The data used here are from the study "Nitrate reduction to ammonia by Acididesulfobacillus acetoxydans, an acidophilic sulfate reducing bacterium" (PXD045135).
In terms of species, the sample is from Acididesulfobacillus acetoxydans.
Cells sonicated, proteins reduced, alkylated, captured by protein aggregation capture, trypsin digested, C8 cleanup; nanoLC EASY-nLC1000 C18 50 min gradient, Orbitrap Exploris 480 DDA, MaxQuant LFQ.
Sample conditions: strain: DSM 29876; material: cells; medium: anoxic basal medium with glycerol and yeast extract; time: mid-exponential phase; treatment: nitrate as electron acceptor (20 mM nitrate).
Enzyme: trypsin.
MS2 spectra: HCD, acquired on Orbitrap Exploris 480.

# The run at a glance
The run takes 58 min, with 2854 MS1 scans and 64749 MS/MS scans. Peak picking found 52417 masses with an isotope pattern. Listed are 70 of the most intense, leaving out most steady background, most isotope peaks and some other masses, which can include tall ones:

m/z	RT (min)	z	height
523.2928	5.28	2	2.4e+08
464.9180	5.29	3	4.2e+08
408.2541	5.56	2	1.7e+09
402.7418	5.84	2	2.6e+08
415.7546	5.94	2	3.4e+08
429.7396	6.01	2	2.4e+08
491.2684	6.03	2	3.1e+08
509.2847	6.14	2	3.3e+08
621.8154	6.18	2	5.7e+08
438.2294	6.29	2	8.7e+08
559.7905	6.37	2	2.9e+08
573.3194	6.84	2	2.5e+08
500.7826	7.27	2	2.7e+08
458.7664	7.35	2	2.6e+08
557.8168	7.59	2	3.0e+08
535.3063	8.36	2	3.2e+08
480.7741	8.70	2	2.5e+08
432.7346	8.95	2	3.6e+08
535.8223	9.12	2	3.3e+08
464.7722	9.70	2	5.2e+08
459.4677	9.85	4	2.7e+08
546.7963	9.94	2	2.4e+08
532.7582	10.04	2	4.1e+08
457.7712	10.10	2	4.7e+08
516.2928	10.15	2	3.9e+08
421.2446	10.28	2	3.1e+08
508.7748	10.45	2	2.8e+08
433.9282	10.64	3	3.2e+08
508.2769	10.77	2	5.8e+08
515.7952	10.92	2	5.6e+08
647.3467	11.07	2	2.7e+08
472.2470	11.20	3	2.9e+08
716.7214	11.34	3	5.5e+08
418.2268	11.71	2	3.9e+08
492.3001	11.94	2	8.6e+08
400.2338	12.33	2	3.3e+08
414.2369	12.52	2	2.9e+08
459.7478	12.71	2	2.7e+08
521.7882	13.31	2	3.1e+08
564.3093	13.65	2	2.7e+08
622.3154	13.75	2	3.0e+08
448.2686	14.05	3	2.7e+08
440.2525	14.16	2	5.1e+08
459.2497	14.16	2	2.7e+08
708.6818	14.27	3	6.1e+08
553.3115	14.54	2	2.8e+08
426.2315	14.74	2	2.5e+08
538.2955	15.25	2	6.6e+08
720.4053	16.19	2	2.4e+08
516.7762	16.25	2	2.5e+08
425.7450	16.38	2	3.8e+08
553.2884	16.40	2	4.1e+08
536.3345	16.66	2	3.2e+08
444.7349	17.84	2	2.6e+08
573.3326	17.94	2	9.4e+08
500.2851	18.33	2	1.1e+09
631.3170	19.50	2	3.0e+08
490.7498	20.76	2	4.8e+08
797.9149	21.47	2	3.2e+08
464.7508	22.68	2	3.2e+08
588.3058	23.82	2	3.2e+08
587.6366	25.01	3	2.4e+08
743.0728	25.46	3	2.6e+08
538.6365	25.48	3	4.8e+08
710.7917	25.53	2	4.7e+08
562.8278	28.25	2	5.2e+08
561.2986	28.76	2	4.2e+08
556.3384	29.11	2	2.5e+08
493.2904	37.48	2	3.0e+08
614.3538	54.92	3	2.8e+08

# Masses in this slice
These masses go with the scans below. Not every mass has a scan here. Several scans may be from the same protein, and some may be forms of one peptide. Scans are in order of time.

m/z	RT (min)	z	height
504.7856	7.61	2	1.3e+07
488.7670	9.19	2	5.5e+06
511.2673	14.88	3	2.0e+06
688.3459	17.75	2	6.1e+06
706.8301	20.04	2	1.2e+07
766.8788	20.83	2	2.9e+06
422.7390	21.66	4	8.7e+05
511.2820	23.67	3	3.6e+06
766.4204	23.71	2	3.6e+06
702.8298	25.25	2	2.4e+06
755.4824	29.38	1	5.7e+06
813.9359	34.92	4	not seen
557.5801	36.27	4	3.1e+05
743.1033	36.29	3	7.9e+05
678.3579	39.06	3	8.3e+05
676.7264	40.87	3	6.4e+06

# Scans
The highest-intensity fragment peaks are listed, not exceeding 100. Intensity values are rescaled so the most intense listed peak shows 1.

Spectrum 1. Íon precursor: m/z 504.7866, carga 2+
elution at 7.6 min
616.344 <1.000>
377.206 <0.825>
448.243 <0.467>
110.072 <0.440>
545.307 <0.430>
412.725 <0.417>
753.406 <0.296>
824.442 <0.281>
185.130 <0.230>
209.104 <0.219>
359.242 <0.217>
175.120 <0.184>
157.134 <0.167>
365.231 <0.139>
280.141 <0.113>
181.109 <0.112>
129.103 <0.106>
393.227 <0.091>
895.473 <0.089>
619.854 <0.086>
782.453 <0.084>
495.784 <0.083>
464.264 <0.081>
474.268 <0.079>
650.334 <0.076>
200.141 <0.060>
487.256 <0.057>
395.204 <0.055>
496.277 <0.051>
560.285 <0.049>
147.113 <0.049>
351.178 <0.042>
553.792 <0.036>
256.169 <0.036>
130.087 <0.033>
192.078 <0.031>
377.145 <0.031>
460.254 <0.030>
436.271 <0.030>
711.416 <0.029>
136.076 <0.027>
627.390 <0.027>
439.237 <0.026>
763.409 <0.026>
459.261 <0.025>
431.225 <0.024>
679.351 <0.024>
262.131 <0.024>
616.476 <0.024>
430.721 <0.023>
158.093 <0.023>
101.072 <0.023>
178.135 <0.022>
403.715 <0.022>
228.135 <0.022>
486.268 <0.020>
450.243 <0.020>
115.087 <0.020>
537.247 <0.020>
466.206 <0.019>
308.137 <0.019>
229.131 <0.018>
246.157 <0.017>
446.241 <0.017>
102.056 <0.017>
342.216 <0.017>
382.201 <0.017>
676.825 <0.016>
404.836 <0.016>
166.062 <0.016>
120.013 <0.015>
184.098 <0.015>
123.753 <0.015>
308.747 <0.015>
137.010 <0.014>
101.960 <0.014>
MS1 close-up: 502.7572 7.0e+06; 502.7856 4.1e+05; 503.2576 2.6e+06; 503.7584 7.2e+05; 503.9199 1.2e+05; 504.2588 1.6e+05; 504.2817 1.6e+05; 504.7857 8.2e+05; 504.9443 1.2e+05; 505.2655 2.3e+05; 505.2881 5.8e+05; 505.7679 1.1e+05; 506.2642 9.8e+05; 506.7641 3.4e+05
Matched peaks: y(1) +R = 175.120, y(2) +A = 246.157, y(3) +L = 359.242, y(4) +D = 474.268, y(5) +A = 545.307, y(6) +A = 616.344, y(7) +H = 753.406, y(7)++ = 377.206, y(8) +A = 824.442, y(8)++ = 412.725, y(9) +A = 895.473, y(9)++ = 448.243, b(2) +IA = 185.130, b(3) +A = 256.169, b(4) +H = 393.227, b(5) +A = 464.264, b(7) +AD = 650.334, b(8) +L = 763.409, y(1)-NH3 = 158.093, y(2)-NH3 = 229.131, y(3)-NH3 = 342.216, y(8)-H2O++ = 403.715, y(9)-H2O++ = 439.237, a(2) = 157.134, a(4) = 365.231, a(5) = 436.271, p-H2O++ = 495.784, p-NH3++ = 496.277, int AH-CO = 181.109, int AH = 209.104, int AAH = 280.141, int AAHA = 351.178, immonium H = 110.072
Match: IAAHAADLAR
ID confidence: 99%

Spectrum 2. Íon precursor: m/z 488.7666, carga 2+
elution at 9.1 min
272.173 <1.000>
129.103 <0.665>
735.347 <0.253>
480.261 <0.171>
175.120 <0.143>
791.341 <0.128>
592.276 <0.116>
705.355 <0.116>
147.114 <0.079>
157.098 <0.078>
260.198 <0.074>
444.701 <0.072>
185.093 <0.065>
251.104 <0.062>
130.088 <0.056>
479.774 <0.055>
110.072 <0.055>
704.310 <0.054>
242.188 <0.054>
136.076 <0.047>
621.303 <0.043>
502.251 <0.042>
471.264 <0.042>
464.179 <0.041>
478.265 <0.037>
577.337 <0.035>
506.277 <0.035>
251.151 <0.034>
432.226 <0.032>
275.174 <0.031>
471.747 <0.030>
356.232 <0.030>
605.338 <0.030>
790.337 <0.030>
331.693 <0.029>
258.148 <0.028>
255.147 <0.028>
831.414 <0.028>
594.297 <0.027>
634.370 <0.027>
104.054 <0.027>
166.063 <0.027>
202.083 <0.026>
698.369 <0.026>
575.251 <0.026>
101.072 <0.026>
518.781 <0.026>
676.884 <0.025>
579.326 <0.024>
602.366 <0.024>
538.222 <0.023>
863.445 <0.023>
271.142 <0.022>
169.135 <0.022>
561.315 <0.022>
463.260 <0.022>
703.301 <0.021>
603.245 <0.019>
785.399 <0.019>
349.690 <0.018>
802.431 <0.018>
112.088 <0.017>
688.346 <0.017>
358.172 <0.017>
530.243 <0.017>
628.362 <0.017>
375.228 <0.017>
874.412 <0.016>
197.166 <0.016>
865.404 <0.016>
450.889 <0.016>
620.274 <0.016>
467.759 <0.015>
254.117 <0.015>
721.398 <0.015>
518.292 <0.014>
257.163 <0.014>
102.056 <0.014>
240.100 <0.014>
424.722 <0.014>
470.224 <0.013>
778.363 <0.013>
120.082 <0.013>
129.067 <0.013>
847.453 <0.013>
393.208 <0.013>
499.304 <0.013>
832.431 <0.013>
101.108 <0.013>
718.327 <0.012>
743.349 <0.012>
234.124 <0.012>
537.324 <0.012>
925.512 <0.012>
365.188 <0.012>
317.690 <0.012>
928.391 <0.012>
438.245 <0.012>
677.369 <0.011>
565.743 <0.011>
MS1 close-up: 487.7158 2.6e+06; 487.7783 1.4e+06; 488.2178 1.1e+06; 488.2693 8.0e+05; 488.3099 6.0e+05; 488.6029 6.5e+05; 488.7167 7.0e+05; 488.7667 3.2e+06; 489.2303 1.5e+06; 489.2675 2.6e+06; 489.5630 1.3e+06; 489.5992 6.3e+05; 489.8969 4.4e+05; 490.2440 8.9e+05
Matched peaks: y(1) +R = 175.120, y(2) +P = 272.173, y(5) +SFD = 621.303, y(6) +N = 735.347, y(7) +K = 863.445, y(7)++ = 432.226, b(2) +IK = 242.188, b(3) +N = 356.232, b(6) +SFD = 705.355, y(2)-NH3 = 255.147, y(6)-NH3 = 718.327, a(6) = 677.369, int NSFD = 464.179, immonium K = 101.108, immonium R-NH3 = 112.088, immonium F = 120.082
Match: IKNSFDPR
ID confidence: 98%

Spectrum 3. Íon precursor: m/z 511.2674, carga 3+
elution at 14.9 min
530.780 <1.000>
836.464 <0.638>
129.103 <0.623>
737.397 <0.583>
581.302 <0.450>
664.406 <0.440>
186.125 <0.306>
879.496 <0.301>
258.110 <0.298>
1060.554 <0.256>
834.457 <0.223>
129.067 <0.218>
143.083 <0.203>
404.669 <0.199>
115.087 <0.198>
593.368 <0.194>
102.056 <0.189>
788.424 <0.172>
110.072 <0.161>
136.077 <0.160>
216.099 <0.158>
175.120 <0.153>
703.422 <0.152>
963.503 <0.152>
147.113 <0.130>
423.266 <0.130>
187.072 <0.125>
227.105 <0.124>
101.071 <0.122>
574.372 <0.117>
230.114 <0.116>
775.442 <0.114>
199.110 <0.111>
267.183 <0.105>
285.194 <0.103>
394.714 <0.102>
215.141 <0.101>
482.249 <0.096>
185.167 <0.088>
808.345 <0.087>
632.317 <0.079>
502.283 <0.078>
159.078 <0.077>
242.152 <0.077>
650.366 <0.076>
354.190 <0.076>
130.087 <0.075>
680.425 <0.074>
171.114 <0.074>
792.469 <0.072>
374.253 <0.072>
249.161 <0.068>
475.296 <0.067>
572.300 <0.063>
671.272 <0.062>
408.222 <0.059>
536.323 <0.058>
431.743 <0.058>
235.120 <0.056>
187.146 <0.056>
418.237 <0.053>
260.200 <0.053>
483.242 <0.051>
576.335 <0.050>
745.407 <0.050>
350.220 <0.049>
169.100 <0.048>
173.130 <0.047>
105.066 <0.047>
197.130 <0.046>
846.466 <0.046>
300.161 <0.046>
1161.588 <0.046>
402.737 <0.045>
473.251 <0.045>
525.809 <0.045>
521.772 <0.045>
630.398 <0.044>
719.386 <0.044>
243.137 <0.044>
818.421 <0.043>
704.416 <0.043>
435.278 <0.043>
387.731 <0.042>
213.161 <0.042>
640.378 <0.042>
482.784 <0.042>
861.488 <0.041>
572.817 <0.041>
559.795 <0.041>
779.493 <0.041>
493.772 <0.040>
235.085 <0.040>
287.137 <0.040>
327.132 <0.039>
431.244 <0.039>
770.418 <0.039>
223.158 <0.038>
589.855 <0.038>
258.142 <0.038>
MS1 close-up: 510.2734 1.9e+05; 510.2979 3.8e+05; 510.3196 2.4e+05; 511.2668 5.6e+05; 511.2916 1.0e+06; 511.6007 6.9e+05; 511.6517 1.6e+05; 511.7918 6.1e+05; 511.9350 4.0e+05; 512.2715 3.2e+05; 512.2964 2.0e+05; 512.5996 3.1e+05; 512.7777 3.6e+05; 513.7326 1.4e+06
Matched peaks: y(1) +R = 175.120, y(3) +AK = 374.253, y(5) +TV = 574.372, y(6) +E = 703.422, y(7) +M = 834.457, y(8) +E = 963.503, y(8)++ = 482.249, y(9) +P = 1060.554, y(9)++ = 530.780, y(10) +T = 1161.588, y(10)++ = 581.302, b(2) +AG = 129.067, b(3) +E = 258.110, y(8)-H2O++ = 473.251, y(9)-H2O++ = 521.772, y(10)-H2O++ = 572.300, a(2) = 101.071, a(3) = 230.114, immonium E = 102.056
Match: AGEITPEMETVAKR
ID confidence: 99%
Likely interfering peptide: AASQAGIYIK (2+, m/z 511.29): b(2) = 143.083, y(1) = 147.113, y(2) = 260.200, y(3) = 423.266, y(5) = 593.368, y(6) = 664.406, y(7) = 792.469, y(8) = 879.496

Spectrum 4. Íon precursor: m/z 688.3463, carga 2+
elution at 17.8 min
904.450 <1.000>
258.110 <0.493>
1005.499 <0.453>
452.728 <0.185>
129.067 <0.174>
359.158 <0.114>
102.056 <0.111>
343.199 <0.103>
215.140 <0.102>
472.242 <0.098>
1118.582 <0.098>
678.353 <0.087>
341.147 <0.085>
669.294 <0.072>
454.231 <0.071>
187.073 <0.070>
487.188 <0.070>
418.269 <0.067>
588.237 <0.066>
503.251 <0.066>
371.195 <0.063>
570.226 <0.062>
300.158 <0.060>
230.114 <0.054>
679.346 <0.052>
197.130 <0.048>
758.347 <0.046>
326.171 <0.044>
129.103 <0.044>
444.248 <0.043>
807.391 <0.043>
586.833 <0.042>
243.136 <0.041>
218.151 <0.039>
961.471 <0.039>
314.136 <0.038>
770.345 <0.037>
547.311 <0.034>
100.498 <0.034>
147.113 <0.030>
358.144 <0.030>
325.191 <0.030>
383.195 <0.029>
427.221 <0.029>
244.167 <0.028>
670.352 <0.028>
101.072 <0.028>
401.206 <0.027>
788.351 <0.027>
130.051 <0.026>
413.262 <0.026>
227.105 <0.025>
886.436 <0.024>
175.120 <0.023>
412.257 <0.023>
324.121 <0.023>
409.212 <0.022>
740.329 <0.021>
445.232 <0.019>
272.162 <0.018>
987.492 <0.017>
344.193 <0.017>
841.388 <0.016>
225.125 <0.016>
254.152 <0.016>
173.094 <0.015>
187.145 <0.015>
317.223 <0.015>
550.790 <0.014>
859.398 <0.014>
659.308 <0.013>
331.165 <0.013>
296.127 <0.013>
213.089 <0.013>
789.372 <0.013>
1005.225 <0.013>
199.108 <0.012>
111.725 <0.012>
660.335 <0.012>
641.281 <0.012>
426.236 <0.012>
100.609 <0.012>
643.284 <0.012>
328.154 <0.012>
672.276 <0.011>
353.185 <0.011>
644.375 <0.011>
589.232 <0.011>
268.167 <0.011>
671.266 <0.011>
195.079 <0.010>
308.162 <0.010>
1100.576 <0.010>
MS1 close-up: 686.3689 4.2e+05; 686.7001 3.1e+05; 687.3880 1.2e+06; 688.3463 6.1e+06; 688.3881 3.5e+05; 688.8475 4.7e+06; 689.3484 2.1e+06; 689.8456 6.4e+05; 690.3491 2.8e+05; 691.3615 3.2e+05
Relative to scan 3, this peptide measures about 156.10 Da lighter. The peaks in common include that scan's b(2) and b(3). Moved by the same mass: scan 3's y(3) to 218.151 (y(2) here), y(5) to 418.269 (y(4) here), y(6) to 547.311 (y(5) here), y(7) to 678.353 (y(6) here), y(8) to 807.391 (y(7) here).
Matched peaks: y(1) +K = 147.113, y(2) +A = 218.151, y(3) +V = 317.223, y(4) +T = 418.269, y(5) +E = 547.311, y(6) +M = 678.353, y(7) +E = 807.391, y(8) +P = 904.450, y(8)++ = 452.728, y(9) +T = 1005.499, y(9)++ = 503.251, y(10) +I = 1118.582, b(2) +AG = 129.067, b(3) +E = 258.110, b(4) +I = 371.195, b(5) +T = 472.242, y(1)-H2O = 129.103, y(6)-NH3++ = 331.165, y(8)-H2O = 886.436, y(9)-H2O = 987.492, y(10)-H2O = 1100.576, y(10)-H2O++ = 550.790, b(4)-H2O = 353.185, b(5)-H2O = 454.231, a(2) = 101.072, a(3) = 230.114, a(4) = 343.199, a(5) = 444.248, p-H2O++ = 679.346, int GE = 187.073, int IT-CO = 187.145, int IT-H2O = 197.130, int TP = 199.108, int IT = 215.140, int EI-H2O = 225.125, int PE = 227.105, int EI = 243.136, int TVA-H2O = 254.152, int TVA = 272.162, int GEI = 300.158, int TPE = 328.154, int PEM = 358.144, int GEIT = 401.206, int PEME = 487.188, int PEMET = 588.237, immonium E = 102.056
Match: AGEITPEMETVAK
ID confidence: 99%

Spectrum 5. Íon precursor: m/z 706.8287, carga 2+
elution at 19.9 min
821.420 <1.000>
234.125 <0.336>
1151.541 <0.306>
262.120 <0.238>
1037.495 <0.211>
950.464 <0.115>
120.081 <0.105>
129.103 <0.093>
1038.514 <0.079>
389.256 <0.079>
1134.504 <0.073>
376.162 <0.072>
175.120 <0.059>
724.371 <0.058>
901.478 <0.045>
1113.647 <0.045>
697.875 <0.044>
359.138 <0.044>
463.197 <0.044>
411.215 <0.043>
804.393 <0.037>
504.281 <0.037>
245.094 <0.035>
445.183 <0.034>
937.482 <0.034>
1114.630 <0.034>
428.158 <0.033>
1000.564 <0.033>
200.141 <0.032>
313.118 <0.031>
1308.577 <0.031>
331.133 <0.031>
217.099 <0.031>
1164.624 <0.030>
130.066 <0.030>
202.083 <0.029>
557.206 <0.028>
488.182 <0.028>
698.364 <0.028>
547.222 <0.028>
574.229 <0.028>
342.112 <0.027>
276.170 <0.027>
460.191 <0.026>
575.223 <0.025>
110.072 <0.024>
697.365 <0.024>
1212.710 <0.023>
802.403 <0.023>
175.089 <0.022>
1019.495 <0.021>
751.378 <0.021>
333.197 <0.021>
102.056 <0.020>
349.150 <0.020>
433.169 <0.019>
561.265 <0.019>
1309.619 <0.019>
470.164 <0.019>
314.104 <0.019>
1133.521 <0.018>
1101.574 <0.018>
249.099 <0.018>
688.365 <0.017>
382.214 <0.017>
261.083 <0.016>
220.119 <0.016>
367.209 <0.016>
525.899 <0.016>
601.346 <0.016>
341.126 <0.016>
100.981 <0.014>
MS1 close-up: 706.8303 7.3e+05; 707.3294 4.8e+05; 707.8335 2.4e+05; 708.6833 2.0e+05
Matched peaks: y(1) +R = 175.120, y(2) +T = 276.170, y(3) +L = 389.256, y(4) +D = 504.281, y(6) +GY = 724.371, y(7) +P = 821.420, y(7)++ = 411.215, y(8) +E = 950.464, y(9) +S = 1037.495, y(10) +N = 1151.541, b(2) +NF = 262.120, b(3) +N = 376.162, b(4) +S = 463.197, y(7)-NH3 = 804.393, y(9)-H2O = 1019.495, y(10)-H2O = 1133.521, y(10)-NH3 = 1134.504, b(2)-NH3 = 245.094, b(3)-NH3 = 359.138, b(4)-H2O = 445.183, b(5)-H2O = 574.229, a(2) = 234.125, int NS = 202.083, immonium E = 102.056, immonium F = 120.081
Match: NFNSEPGYDLTR
ID confidence: 99%

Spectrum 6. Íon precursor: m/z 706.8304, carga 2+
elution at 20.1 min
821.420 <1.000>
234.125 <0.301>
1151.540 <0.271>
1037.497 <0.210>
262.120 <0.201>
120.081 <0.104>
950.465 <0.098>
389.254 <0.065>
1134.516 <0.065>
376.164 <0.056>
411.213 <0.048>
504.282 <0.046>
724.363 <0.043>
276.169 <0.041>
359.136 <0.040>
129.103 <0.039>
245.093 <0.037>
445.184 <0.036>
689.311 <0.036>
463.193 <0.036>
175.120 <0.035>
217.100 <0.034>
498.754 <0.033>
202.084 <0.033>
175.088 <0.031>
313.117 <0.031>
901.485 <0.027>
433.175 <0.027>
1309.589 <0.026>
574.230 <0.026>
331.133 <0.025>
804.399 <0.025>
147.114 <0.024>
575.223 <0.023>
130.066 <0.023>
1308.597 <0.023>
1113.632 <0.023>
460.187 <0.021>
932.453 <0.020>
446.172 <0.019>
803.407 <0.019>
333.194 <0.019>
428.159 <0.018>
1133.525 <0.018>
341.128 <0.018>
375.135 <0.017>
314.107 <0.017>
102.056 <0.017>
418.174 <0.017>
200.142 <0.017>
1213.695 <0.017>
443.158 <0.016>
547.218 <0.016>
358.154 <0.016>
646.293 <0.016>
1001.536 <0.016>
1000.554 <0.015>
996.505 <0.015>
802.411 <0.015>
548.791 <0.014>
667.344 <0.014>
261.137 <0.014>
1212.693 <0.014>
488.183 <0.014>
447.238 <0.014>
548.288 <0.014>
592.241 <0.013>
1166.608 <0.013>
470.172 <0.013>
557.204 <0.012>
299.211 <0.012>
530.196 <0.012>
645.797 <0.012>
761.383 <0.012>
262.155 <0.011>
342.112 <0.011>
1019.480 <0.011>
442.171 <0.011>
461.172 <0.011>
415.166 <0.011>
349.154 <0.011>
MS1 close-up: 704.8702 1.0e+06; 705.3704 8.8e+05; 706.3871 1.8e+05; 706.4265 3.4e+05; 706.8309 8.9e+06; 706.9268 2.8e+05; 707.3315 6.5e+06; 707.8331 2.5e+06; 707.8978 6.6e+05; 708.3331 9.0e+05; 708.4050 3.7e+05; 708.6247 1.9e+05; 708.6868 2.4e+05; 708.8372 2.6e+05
The same precursor as scan 5 and at about the same time. Shared peaks include that scan's y(3), y(4), y(6), y(7), y(7)++, y(8), y(9) and y(10).
Matched peaks: y(1) +R = 175.120, y(2) +T = 276.169, y(3) +L = 389.254, y(4) +D = 504.282, y(5) +Y = 667.344, y(6) +G = 724.363, y(7) +P = 821.420, y(7)++ = 411.213, y(8) +E = 950.465, y(9) +S = 1037.497, y(10) +N = 1151.540, b(2) +NF = 262.120, b(3) +N = 376.164, b(4) +S = 463.193, b(5) +E = 592.241, y(7)-H2O = 803.407, y(7)-NH3 = 804.399, y(8)-H2O = 932.453, y(9)-H2O = 1019.480, y(10)-H2O = 1133.525, y(10)-NH3 = 1134.516, b(2)-NH3 = 245.093, b(3)-H2O = 358.154, b(3)-NH3 = 359.136, b(4)-H2O = 445.184, b(4)-NH3 = 446.172, b(5)-H2O = 574.230, a(2) = 234.125, int NS = 202.084, int FNS = 349.154, int PGYD = 433.175, immonium E = 102.056, immonium F = 120.081
Match: NFNSEPGYDLTR
ID confidence: 99%
Likely interfering peptide: AKVLVVDDQLGVR (2+, m/z 706.42): b(2) = 200.142, b(3) = 299.211, y(7) = 802.411, y(8) = 901.485, y(9) = 1000.554, y(10) = 1113.632

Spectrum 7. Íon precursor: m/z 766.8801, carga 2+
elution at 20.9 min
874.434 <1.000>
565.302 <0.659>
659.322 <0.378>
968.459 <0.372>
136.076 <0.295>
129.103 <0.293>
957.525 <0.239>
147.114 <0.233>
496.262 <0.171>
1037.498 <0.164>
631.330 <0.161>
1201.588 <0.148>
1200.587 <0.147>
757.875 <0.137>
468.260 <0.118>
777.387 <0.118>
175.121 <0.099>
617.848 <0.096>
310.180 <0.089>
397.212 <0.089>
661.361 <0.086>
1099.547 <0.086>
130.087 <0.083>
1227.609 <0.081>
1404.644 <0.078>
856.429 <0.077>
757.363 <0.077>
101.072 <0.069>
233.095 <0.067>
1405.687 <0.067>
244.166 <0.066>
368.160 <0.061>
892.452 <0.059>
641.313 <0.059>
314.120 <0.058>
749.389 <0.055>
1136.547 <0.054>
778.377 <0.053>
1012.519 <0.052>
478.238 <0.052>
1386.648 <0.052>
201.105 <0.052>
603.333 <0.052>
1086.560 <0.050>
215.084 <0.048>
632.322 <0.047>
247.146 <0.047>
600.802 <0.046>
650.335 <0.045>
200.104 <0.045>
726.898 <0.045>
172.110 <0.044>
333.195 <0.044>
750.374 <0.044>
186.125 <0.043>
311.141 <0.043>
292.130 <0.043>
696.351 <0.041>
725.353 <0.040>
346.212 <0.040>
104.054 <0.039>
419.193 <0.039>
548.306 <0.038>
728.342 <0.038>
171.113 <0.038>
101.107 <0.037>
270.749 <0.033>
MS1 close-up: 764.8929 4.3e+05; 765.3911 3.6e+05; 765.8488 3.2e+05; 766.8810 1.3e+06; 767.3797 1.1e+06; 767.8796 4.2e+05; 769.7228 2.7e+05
Matched peaks: y(1) +K = 147.114, y(2) +Y = 310.180, y(3) +S = 397.212, y(5) +PA = 565.302, y(7) +PD = 777.387, y(8) +P = 874.434, y(9) +Y = 1037.498, y(12) +GFY = 1404.644, b(2) +KG = 186.125, b(3) +F = 333.195, b(4) +Y = 496.262, b(5) +Y = 659.322, b(8) +PPD = 968.459, b(10) +PA = 1136.547, b(12) +SY = 1386.648, y(1)-H2O = 129.103, y(1)-NH3 = 130.087, y(8)-H2O = 856.429, b(5)-H2O = 641.313, a(1) = 101.107, a(5) = 631.330, p-H2O++ = 757.875, int FY = 311.141, int GFY = 368.160, int PASY = 419.193, immonium Y = 136.076
Match: KGFYYPPDPASYK
ID confidence: 99%

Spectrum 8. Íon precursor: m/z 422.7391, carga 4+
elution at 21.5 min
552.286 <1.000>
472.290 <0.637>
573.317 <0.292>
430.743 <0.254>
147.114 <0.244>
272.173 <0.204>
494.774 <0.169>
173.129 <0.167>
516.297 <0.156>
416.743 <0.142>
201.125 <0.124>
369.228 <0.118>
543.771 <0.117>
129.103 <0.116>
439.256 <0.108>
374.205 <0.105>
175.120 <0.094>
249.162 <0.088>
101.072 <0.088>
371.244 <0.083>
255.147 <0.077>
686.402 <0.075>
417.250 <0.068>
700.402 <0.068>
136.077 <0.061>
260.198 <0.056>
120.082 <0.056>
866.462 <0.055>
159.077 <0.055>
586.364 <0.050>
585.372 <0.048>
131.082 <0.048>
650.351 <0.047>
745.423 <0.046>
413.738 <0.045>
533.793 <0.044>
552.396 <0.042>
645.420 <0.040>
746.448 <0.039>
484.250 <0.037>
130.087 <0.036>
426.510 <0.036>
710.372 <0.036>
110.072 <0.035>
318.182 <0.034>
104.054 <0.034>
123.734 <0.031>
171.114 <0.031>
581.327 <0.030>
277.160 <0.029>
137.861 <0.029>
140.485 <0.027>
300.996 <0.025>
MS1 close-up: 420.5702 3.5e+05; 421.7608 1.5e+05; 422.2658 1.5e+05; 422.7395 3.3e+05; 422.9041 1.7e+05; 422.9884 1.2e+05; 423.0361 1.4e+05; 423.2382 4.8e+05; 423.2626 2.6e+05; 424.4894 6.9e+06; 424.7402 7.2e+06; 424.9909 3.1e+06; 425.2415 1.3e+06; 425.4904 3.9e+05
Matched peaks: y(1) +R = 175.120, y(2) +P = 272.173, y(3) +V = 371.244, y(4) +T = 472.290, y(5) +I = 585.372, y(6) +D = 700.402, b(6)++ = 374.205, b(7)++ +L = 430.743, b(8)++ +Q = 494.774, b(9)++ +D = 552.286, y(2)-NH3 = 255.147, b(9)-NH3++ = 543.771, b(11)-H2O++ = 650.351, int SL-CO = 173.129, int SL = 201.125, immonium Q = 101.072, immonium Y = 136.077
Match: RRPSYSLQDITVPR
ID confidence: 99%

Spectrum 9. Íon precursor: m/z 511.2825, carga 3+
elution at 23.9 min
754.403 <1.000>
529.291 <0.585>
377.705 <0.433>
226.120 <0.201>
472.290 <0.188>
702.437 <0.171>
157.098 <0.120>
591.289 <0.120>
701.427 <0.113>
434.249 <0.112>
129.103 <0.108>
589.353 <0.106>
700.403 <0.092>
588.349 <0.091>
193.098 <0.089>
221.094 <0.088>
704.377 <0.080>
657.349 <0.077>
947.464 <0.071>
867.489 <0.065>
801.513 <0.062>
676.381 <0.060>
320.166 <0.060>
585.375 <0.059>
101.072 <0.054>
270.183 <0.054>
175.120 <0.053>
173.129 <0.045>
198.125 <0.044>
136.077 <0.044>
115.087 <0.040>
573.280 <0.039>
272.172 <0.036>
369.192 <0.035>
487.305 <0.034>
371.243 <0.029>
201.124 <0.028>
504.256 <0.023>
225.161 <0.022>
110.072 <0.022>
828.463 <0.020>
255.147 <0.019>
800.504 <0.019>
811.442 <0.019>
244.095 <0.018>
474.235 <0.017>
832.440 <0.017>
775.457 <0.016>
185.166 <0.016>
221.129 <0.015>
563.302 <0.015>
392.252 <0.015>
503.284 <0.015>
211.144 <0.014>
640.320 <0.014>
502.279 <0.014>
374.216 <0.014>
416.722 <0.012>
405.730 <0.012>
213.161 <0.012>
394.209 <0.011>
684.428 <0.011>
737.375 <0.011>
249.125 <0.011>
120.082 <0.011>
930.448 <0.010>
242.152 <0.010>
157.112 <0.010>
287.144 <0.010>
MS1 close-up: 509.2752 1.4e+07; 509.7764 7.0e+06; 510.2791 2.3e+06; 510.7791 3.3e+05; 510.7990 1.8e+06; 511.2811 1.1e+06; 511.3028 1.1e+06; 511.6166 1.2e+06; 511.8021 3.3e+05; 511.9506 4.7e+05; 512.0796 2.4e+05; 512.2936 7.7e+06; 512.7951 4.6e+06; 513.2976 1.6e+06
Relative to scan 8, this peptide measures about 156.10 Da lighter. Recurring here: scan 8's y(1), y(2), y(3), y(4), y(5) and y(6). Moved by the same mass, divided by the ion's charge: that scan's b(8)++ to 416.722 (b(7)++ here), b(9)++ to 474.235 (b(8)++ here).
Matched peaks: y(1) +R = 175.120, y(2) +P = 272.172, y(3) +V = 371.243, y(4) +T = 472.290, y(5) +I = 585.375, y(6) +D = 700.403, y(7) +Q = 828.463, b(4) = 504.256, b(5) +S = 591.289, b(6) +L = 704.377, b(7) +Q = 832.440, b(7)++ = 416.722, b(8) +D = 947.464, b(8)++ = 474.235, y(2)-NH3 = 255.147, y(7)-NH3 = 811.442, y(7)-H2O++ = 405.730, b(5)-H2O = 573.280, b(5)-H2O++ = 287.144, a(6) = 676.381, immonium Q = 101.072, immonium Y = 136.077
Match: RPSYSLQDITVPR
ID confidence: 99%
Likely interfering peptide: GYVLTLQAR (2+, m/z 510.80): b(2) = 221.094, y(3) = 374.216, y(4) = 487.305, y(5) = 588.349, y(7) = 800.504

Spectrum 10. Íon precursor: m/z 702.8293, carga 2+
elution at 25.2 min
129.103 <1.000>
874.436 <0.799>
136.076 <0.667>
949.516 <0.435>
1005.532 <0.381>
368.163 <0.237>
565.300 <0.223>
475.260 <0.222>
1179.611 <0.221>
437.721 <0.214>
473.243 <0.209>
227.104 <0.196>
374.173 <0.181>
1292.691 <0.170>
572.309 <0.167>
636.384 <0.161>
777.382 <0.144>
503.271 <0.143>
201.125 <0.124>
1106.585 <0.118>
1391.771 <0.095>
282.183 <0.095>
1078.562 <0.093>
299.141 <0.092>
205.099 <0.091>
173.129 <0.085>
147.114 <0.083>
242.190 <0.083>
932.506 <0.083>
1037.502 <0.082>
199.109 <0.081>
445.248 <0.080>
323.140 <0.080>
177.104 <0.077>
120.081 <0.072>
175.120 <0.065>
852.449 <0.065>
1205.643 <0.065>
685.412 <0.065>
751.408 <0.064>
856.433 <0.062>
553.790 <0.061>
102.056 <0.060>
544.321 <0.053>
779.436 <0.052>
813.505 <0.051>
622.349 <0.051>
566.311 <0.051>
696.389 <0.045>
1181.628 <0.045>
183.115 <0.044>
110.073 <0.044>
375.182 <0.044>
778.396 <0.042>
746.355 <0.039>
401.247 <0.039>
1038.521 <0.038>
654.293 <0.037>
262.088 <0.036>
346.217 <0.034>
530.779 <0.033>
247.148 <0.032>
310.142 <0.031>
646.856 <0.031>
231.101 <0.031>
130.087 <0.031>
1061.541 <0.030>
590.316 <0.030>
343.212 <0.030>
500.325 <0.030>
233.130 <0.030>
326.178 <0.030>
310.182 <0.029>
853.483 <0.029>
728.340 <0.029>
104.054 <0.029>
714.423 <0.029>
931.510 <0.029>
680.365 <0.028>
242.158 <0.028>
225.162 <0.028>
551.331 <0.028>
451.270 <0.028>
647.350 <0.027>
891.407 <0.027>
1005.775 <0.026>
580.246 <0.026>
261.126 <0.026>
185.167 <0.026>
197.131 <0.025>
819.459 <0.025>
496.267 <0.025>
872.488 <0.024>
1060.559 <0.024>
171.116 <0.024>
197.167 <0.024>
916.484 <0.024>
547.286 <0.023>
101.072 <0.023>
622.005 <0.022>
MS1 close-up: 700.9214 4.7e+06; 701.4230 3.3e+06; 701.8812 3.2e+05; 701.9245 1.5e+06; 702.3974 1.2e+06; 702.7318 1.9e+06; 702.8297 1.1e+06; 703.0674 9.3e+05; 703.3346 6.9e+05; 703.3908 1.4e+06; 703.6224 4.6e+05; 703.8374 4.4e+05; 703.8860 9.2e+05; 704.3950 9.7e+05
Compared with scan 7, the neutral mass is about 128.10 Da lighter. Recurring here: that scan's y(1), y(5), y(7), y(8) and y(9). Moved by the same mass: that scan's b(3) to 205.099 (b(2) here), b(4) to 368.163 (b(3) here).
Matched peaks: y(1) +K = 147.114, y(5) = 565.300, y(7) +PD = 777.382, y(8) +P = 874.436, y(8)++ = 437.721, y(9) +Y = 1037.502, b(2) +GF = 205.099, b(3) +Y = 368.163, y(1)-H2O = 129.103, y(1)-NH3 = 130.087, y(5)-H2O = 547.286, y(8)-H2O = 856.433, a(2) = 177.104, int PPD = 310.142, immonium F = 120.081, immonium Y = 136.076
Match: GFYYPPDPASYK
ID confidence: 99%
Likely interfering peptide: LKPEFVVITEPTDGKIYR (3+, m/z 702.40): y(1) = 175.120, b(2) = 242.190, y(3) = 451.270, y(5) = 636.384, b(6) = 714.423, y(8) = 949.516, y(9) = 1078.562, y(10) = 1179.611, y(11) = 1292.691, y(12) = 1391.771

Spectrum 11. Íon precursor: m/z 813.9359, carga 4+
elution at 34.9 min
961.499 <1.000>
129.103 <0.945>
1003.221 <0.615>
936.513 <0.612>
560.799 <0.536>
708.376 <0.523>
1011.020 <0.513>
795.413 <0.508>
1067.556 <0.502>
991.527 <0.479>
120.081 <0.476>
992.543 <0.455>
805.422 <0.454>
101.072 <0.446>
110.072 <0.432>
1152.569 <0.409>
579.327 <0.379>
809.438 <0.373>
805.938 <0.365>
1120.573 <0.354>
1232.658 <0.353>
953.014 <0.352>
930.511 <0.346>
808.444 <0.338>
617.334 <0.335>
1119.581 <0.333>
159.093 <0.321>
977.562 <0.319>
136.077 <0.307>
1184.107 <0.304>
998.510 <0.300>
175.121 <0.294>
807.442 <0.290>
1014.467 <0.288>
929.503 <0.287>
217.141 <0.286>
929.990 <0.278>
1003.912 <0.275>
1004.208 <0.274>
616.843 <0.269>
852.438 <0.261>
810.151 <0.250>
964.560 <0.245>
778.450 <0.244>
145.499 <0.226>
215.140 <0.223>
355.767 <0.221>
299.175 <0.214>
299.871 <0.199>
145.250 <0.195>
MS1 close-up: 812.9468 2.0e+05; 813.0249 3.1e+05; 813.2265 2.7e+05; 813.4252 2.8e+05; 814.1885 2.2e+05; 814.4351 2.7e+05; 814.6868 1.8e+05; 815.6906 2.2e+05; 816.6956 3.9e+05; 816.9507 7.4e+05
Matched peaks: y(1) +R = 175.121, y(5) = 579.327, y(6) +E = 708.376, y(7) +V = 807.442, y(10) +PM(ox)T = 1152.569, y(17)++ = 961.499, y(18)++ +V = 1011.020, y(19)++ +I = 1067.556, b(6) = 795.413, b(8) +PV = 991.527, b(9) +Q = 1119.581, b(10) +I = 1232.658, b(10)++ = 616.843, b(17)-H2O++ = 977.562, p-H2O++++ = 809.438, immonium Q = 101.072, immonium F = 120.081, immonium Y = 136.077
Match: IFKENYPVQIVGVNLKEEPM(ox)TVEGFLSR
ID confidence: 90%

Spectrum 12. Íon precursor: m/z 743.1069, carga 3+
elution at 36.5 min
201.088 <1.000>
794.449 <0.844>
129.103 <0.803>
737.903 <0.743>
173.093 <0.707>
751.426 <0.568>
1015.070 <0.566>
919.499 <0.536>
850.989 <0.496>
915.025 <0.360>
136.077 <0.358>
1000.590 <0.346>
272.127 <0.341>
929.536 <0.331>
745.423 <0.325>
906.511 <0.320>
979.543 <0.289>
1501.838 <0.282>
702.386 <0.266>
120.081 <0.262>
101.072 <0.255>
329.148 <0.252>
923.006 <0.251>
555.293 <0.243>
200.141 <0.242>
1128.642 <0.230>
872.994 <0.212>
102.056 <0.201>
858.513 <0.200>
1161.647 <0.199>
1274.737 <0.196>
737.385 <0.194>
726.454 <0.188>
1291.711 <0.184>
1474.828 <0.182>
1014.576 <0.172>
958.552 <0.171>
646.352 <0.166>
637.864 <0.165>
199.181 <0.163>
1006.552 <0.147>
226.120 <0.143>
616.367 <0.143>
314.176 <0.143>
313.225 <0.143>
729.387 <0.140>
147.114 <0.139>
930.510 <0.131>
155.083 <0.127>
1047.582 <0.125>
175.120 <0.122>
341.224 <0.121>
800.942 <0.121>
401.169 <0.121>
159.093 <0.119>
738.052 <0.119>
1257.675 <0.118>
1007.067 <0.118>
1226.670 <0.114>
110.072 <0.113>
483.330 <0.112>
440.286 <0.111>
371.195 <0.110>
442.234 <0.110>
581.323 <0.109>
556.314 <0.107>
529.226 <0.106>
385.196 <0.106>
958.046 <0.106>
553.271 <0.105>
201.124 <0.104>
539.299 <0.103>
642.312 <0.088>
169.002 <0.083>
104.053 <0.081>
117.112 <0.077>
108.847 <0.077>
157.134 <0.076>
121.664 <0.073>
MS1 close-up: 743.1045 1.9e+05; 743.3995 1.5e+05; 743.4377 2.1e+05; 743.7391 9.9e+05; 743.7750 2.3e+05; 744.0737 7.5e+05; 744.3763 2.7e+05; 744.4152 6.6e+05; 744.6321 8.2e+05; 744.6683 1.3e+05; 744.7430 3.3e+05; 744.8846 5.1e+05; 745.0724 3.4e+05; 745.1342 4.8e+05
Matched peaks: y(1) +R = 175.120, y(5) = 616.367, y(6) +E = 745.423, y(7) +I = 858.513, y(8) +A = 929.536, y(9) +A = 1000.590, y(10) +Q = 1128.642, y(11) +Y = 1291.711, y(11)++ = 646.352, y(13) +PI = 1501.838, y(13)++ = 751.426, y(14)++ +V = 800.942, y(16)++ +GS = 872.994, y(18)++ +AV = 958.046, y(19)++ +I = 1014.576, b(2) +AK = 200.141, b(3) +I = 313.225, b(5) +AV = 483.330, b(8) +GSV = 726.454, y(10)-NH3++ = 556.314, immonium Q = 101.072, immonium E = 102.056, immonium Y = 136.077, y(18)++ isotope = 958.552
Match: AKIAVGSVPIYQAAIEAIEKR
ID confidence: 99%
Likely interfering peptide: AEAEQIIAELNKGANFAQLAK (3+, m/z 743.74): y(1) = 147.114, b(2) = 201.088, b(3) = 272.127, b(4) = 401.169, b(5) = 529.226, b(6) = 642.312, y(9) = 919.499, y(11) = 1161.647

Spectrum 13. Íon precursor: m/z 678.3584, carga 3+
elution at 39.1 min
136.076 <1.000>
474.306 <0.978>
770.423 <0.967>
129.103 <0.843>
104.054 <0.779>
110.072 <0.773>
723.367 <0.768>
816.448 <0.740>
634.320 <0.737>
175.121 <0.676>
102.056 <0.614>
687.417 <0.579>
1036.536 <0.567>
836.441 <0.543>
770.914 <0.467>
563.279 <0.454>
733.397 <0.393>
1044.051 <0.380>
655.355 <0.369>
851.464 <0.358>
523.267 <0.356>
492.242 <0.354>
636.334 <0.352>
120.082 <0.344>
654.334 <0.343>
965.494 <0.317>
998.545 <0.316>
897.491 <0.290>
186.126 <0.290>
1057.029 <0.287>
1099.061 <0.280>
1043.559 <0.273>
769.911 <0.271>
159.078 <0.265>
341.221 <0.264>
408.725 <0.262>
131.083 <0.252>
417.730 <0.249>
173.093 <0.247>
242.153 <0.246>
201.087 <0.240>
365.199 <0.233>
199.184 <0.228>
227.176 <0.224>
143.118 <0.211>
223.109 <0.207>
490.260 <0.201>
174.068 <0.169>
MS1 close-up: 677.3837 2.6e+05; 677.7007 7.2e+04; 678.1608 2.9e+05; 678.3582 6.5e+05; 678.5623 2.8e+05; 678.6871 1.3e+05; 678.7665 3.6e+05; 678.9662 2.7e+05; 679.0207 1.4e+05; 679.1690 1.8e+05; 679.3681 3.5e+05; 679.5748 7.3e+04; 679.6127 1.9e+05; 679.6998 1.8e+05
Matched peaks: y(1) +R = 175.121, y(4) +QWF = 636.334, y(5) +S = 723.367, y(6) +L = 836.441, y(7) +E = 965.494, y(8) +A = 1036.536, b(3) +HVQ = 365.199, b(5) +TG = 523.267, b(7) +PL = 733.397, b(8)++ +T = 417.730, b(8)-H2O = 816.448, b(8)-H2O++ = 408.725, b(9)-H2O++ = 490.260, immonium E = 102.056, immonium H = 110.072, immonium F = 120.082, immonium Y = 136.076
Match: HVQTGPLTYAELSQWFR
ID confidence: 90%

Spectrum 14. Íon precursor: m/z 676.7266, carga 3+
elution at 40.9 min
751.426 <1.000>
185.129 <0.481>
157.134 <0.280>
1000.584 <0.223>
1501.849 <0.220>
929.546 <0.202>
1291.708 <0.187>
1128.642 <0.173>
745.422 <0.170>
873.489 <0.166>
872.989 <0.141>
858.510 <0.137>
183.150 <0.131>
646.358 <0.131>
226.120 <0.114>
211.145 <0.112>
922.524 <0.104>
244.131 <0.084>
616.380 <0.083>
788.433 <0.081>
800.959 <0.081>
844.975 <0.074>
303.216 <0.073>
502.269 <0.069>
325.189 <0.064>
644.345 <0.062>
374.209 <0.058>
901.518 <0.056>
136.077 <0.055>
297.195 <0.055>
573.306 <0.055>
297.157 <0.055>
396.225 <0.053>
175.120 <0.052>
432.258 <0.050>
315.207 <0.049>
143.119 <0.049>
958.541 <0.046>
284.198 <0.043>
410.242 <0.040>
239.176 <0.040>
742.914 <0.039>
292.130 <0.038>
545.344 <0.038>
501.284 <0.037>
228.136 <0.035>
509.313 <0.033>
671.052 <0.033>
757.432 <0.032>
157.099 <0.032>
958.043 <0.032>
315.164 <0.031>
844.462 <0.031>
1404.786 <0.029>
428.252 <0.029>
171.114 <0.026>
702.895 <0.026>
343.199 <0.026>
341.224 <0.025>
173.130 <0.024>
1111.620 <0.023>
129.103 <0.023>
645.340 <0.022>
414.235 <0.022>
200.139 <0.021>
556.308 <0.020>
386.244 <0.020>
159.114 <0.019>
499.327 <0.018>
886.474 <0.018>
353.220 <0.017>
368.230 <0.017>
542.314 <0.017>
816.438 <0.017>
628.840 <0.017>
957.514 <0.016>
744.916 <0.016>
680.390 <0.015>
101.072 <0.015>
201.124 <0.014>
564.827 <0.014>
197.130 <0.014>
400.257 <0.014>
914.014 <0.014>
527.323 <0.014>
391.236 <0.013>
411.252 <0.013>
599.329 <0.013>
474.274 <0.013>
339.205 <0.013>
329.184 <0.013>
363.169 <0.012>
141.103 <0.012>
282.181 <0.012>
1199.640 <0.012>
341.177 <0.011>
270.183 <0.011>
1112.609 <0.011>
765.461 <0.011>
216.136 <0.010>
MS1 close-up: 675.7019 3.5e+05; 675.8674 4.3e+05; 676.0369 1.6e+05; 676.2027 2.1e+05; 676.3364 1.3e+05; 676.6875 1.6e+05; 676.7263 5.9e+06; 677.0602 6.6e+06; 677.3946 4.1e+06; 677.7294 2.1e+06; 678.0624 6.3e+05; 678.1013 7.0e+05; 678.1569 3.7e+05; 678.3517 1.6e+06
Compared with scan 12, the neutral mass is about 199.14 Da lighter. Recurring here: that scan's y(10), y(11), y(11)++, y(13), y(13)++, y(14)++, y(16)++ and y(18)++. Shifted by that mass: scan 12's b(8) to 527.323 (b(6) here).
Matched peaks: y(1) +R = 175.120, y(2) +K = 303.216, y(3) +E = 432.258, y(4) +I = 545.344, y(5) +A = 616.380, y(6) +E = 745.422, y(7) +I = 858.510, y(8) +A = 929.546, y(9) +A = 1000.584, y(10) +Q = 1128.642, y(10)++ = 564.827, y(11) +Y = 1291.708, y(11)++ = 646.358, y(12) +I = 1404.786, y(12)++ = 702.895, y(13) +P = 1501.849, y(13)++ = 751.426, y(14)++ +V = 800.959, y(16)++ +GS = 872.989, y(17)++ +V = 922.524, y(18)++ +A = 958.043, b(2) +IA = 185.129, b(3) +V = 284.198, b(4) +G = 341.224, b(5) +S = 428.252, b(6) +V = 527.323, y(10)-NH3 = 1111.620, y(10)-NH3++ = 556.308, y(13)-NH3++ = 742.914, y(17)-NH3++ = 914.014, b(5)-H2O = 410.242, b(6)-H2O = 509.313, a(2) = 157.134, a(5) = 400.257, a(6) = 499.327, p-NH3+++ = 671.052, int VG-CO = 129.103, int AV-CO = 143.119, int VG = 157.099, int AV = 171.114, int PI-CO = 183.150, int VP = 197.130, int PI = 211.145, int VGS-H2O = 226.120, int AVG = 228.136, int VGS = 244.131, int YQ = 292.130, int VGSV = 343.199, int YQA = 363.169, int PIY = 374.209, int PIYQ = 502.269, int PIYQA = 573.306, int PIYQAA = 644.345, immonium Q = 101.072, immonium Y = 136.077, y(16)++ isotope = 873.489, y(18)++ isotope = 958.541
Match: IAVGSVPIYQAAIEAIEKR
ID confidence: 99%

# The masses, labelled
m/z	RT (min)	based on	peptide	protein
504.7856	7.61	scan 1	IAAHAADLAR	Phosphomethylpyrimidine synthase (A0A8S0Y1Z0)
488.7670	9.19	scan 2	IKNSFDPR	CO dehydrogenase flavoprotein-like, FAD-binding, subdomain 2 (A0A8S0WDR4)
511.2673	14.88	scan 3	AGEITPEMETVAKR	Phosphomethylpyrimidine synthase (A0A8S0Y1Z0)
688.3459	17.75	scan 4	AGEITPEMETVAK	Phosphomethylpyrimidine synthase (A0A8S0Y1Z0)
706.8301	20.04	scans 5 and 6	NFNSEPGYDLTR	CO dehydrogenase flavoprotein-like, FAD-binding, subdomain 2 (A0A8S0WDR4)
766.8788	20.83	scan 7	KGFYYPPDPASYK	CO dehydrogenase flavoprotein-like, FAD-binding, subdomain 2 (A0A8S0WDR4)
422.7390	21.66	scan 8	RRPSYSLQDITVPR	CO dehydrogenase flavoprotein-like, FAD-binding, subdomain 2 (A0A8S0WDR4)
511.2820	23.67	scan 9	RPSYSLQDITVPR	CO dehydrogenase flavoprotein-like, FAD-binding, subdomain 2 (A0A8S0WDR4)
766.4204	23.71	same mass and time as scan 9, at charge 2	RPSYSLQDITVPR	CO dehydrogenase flavoprotein-like, FAD-binding, subdomain 2 (A0A8S0WDR4)
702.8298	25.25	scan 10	GFYYPPDPASYK	CO dehydrogenase flavoprotein-like, FAD-binding, subdomain 2 (A0A8S0WDR4)
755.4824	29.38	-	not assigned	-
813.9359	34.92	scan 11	IFKENYPVQIVGVNLKEEPM(ox)TVEGFLSR	Peroxiredoxin (A0A8S0Y3B6)
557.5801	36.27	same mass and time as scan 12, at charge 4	AKIAVGSVPIYQAAIEAIEKR	Phosphomethylpyrimidine synthase (A0A8S0Y1Z0)
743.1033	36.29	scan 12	AKIAVGSVPIYQAAIEAIEKR	Phosphomethylpyrimidine synthase (A0A8S0Y1Z0)
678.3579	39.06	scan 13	HVQTGPLTYAELSQWFR	Peroxiredoxin (A0A8S0Y3B6)
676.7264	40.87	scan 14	IAVGSVPIYQAAIEAIEKR	Phosphomethylpyrimidine synthase (A0A8S0Y1Z0)

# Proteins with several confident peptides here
- Scans 1, 3, 4, 12 and 14: 5 peptides of Phosphomethylpyrimidine synthase (DEACI_0775, A0A8S0Y1Z0). These scans cover residues 12-25, 117-137 and 354-363 of its 429 residues.
- Scans 2, 5, 6, 7, 8, 9 and 10: 6 peptides of CO dehydrogenase flavoprotein-like, FAD-binding, subdomain 2 (DEACI_0105, A0A8S0WDR4). These scans cover residues 124-136, 182-193, 332-345 and 441-448 of its 459 residues.
- Scans 11 and 13: 2 peptides of Peroxiredoxin (DEACI_2586, A0A8S0Y3B6). These scans cover residues 152-179 and 217-233 of its 240 residues.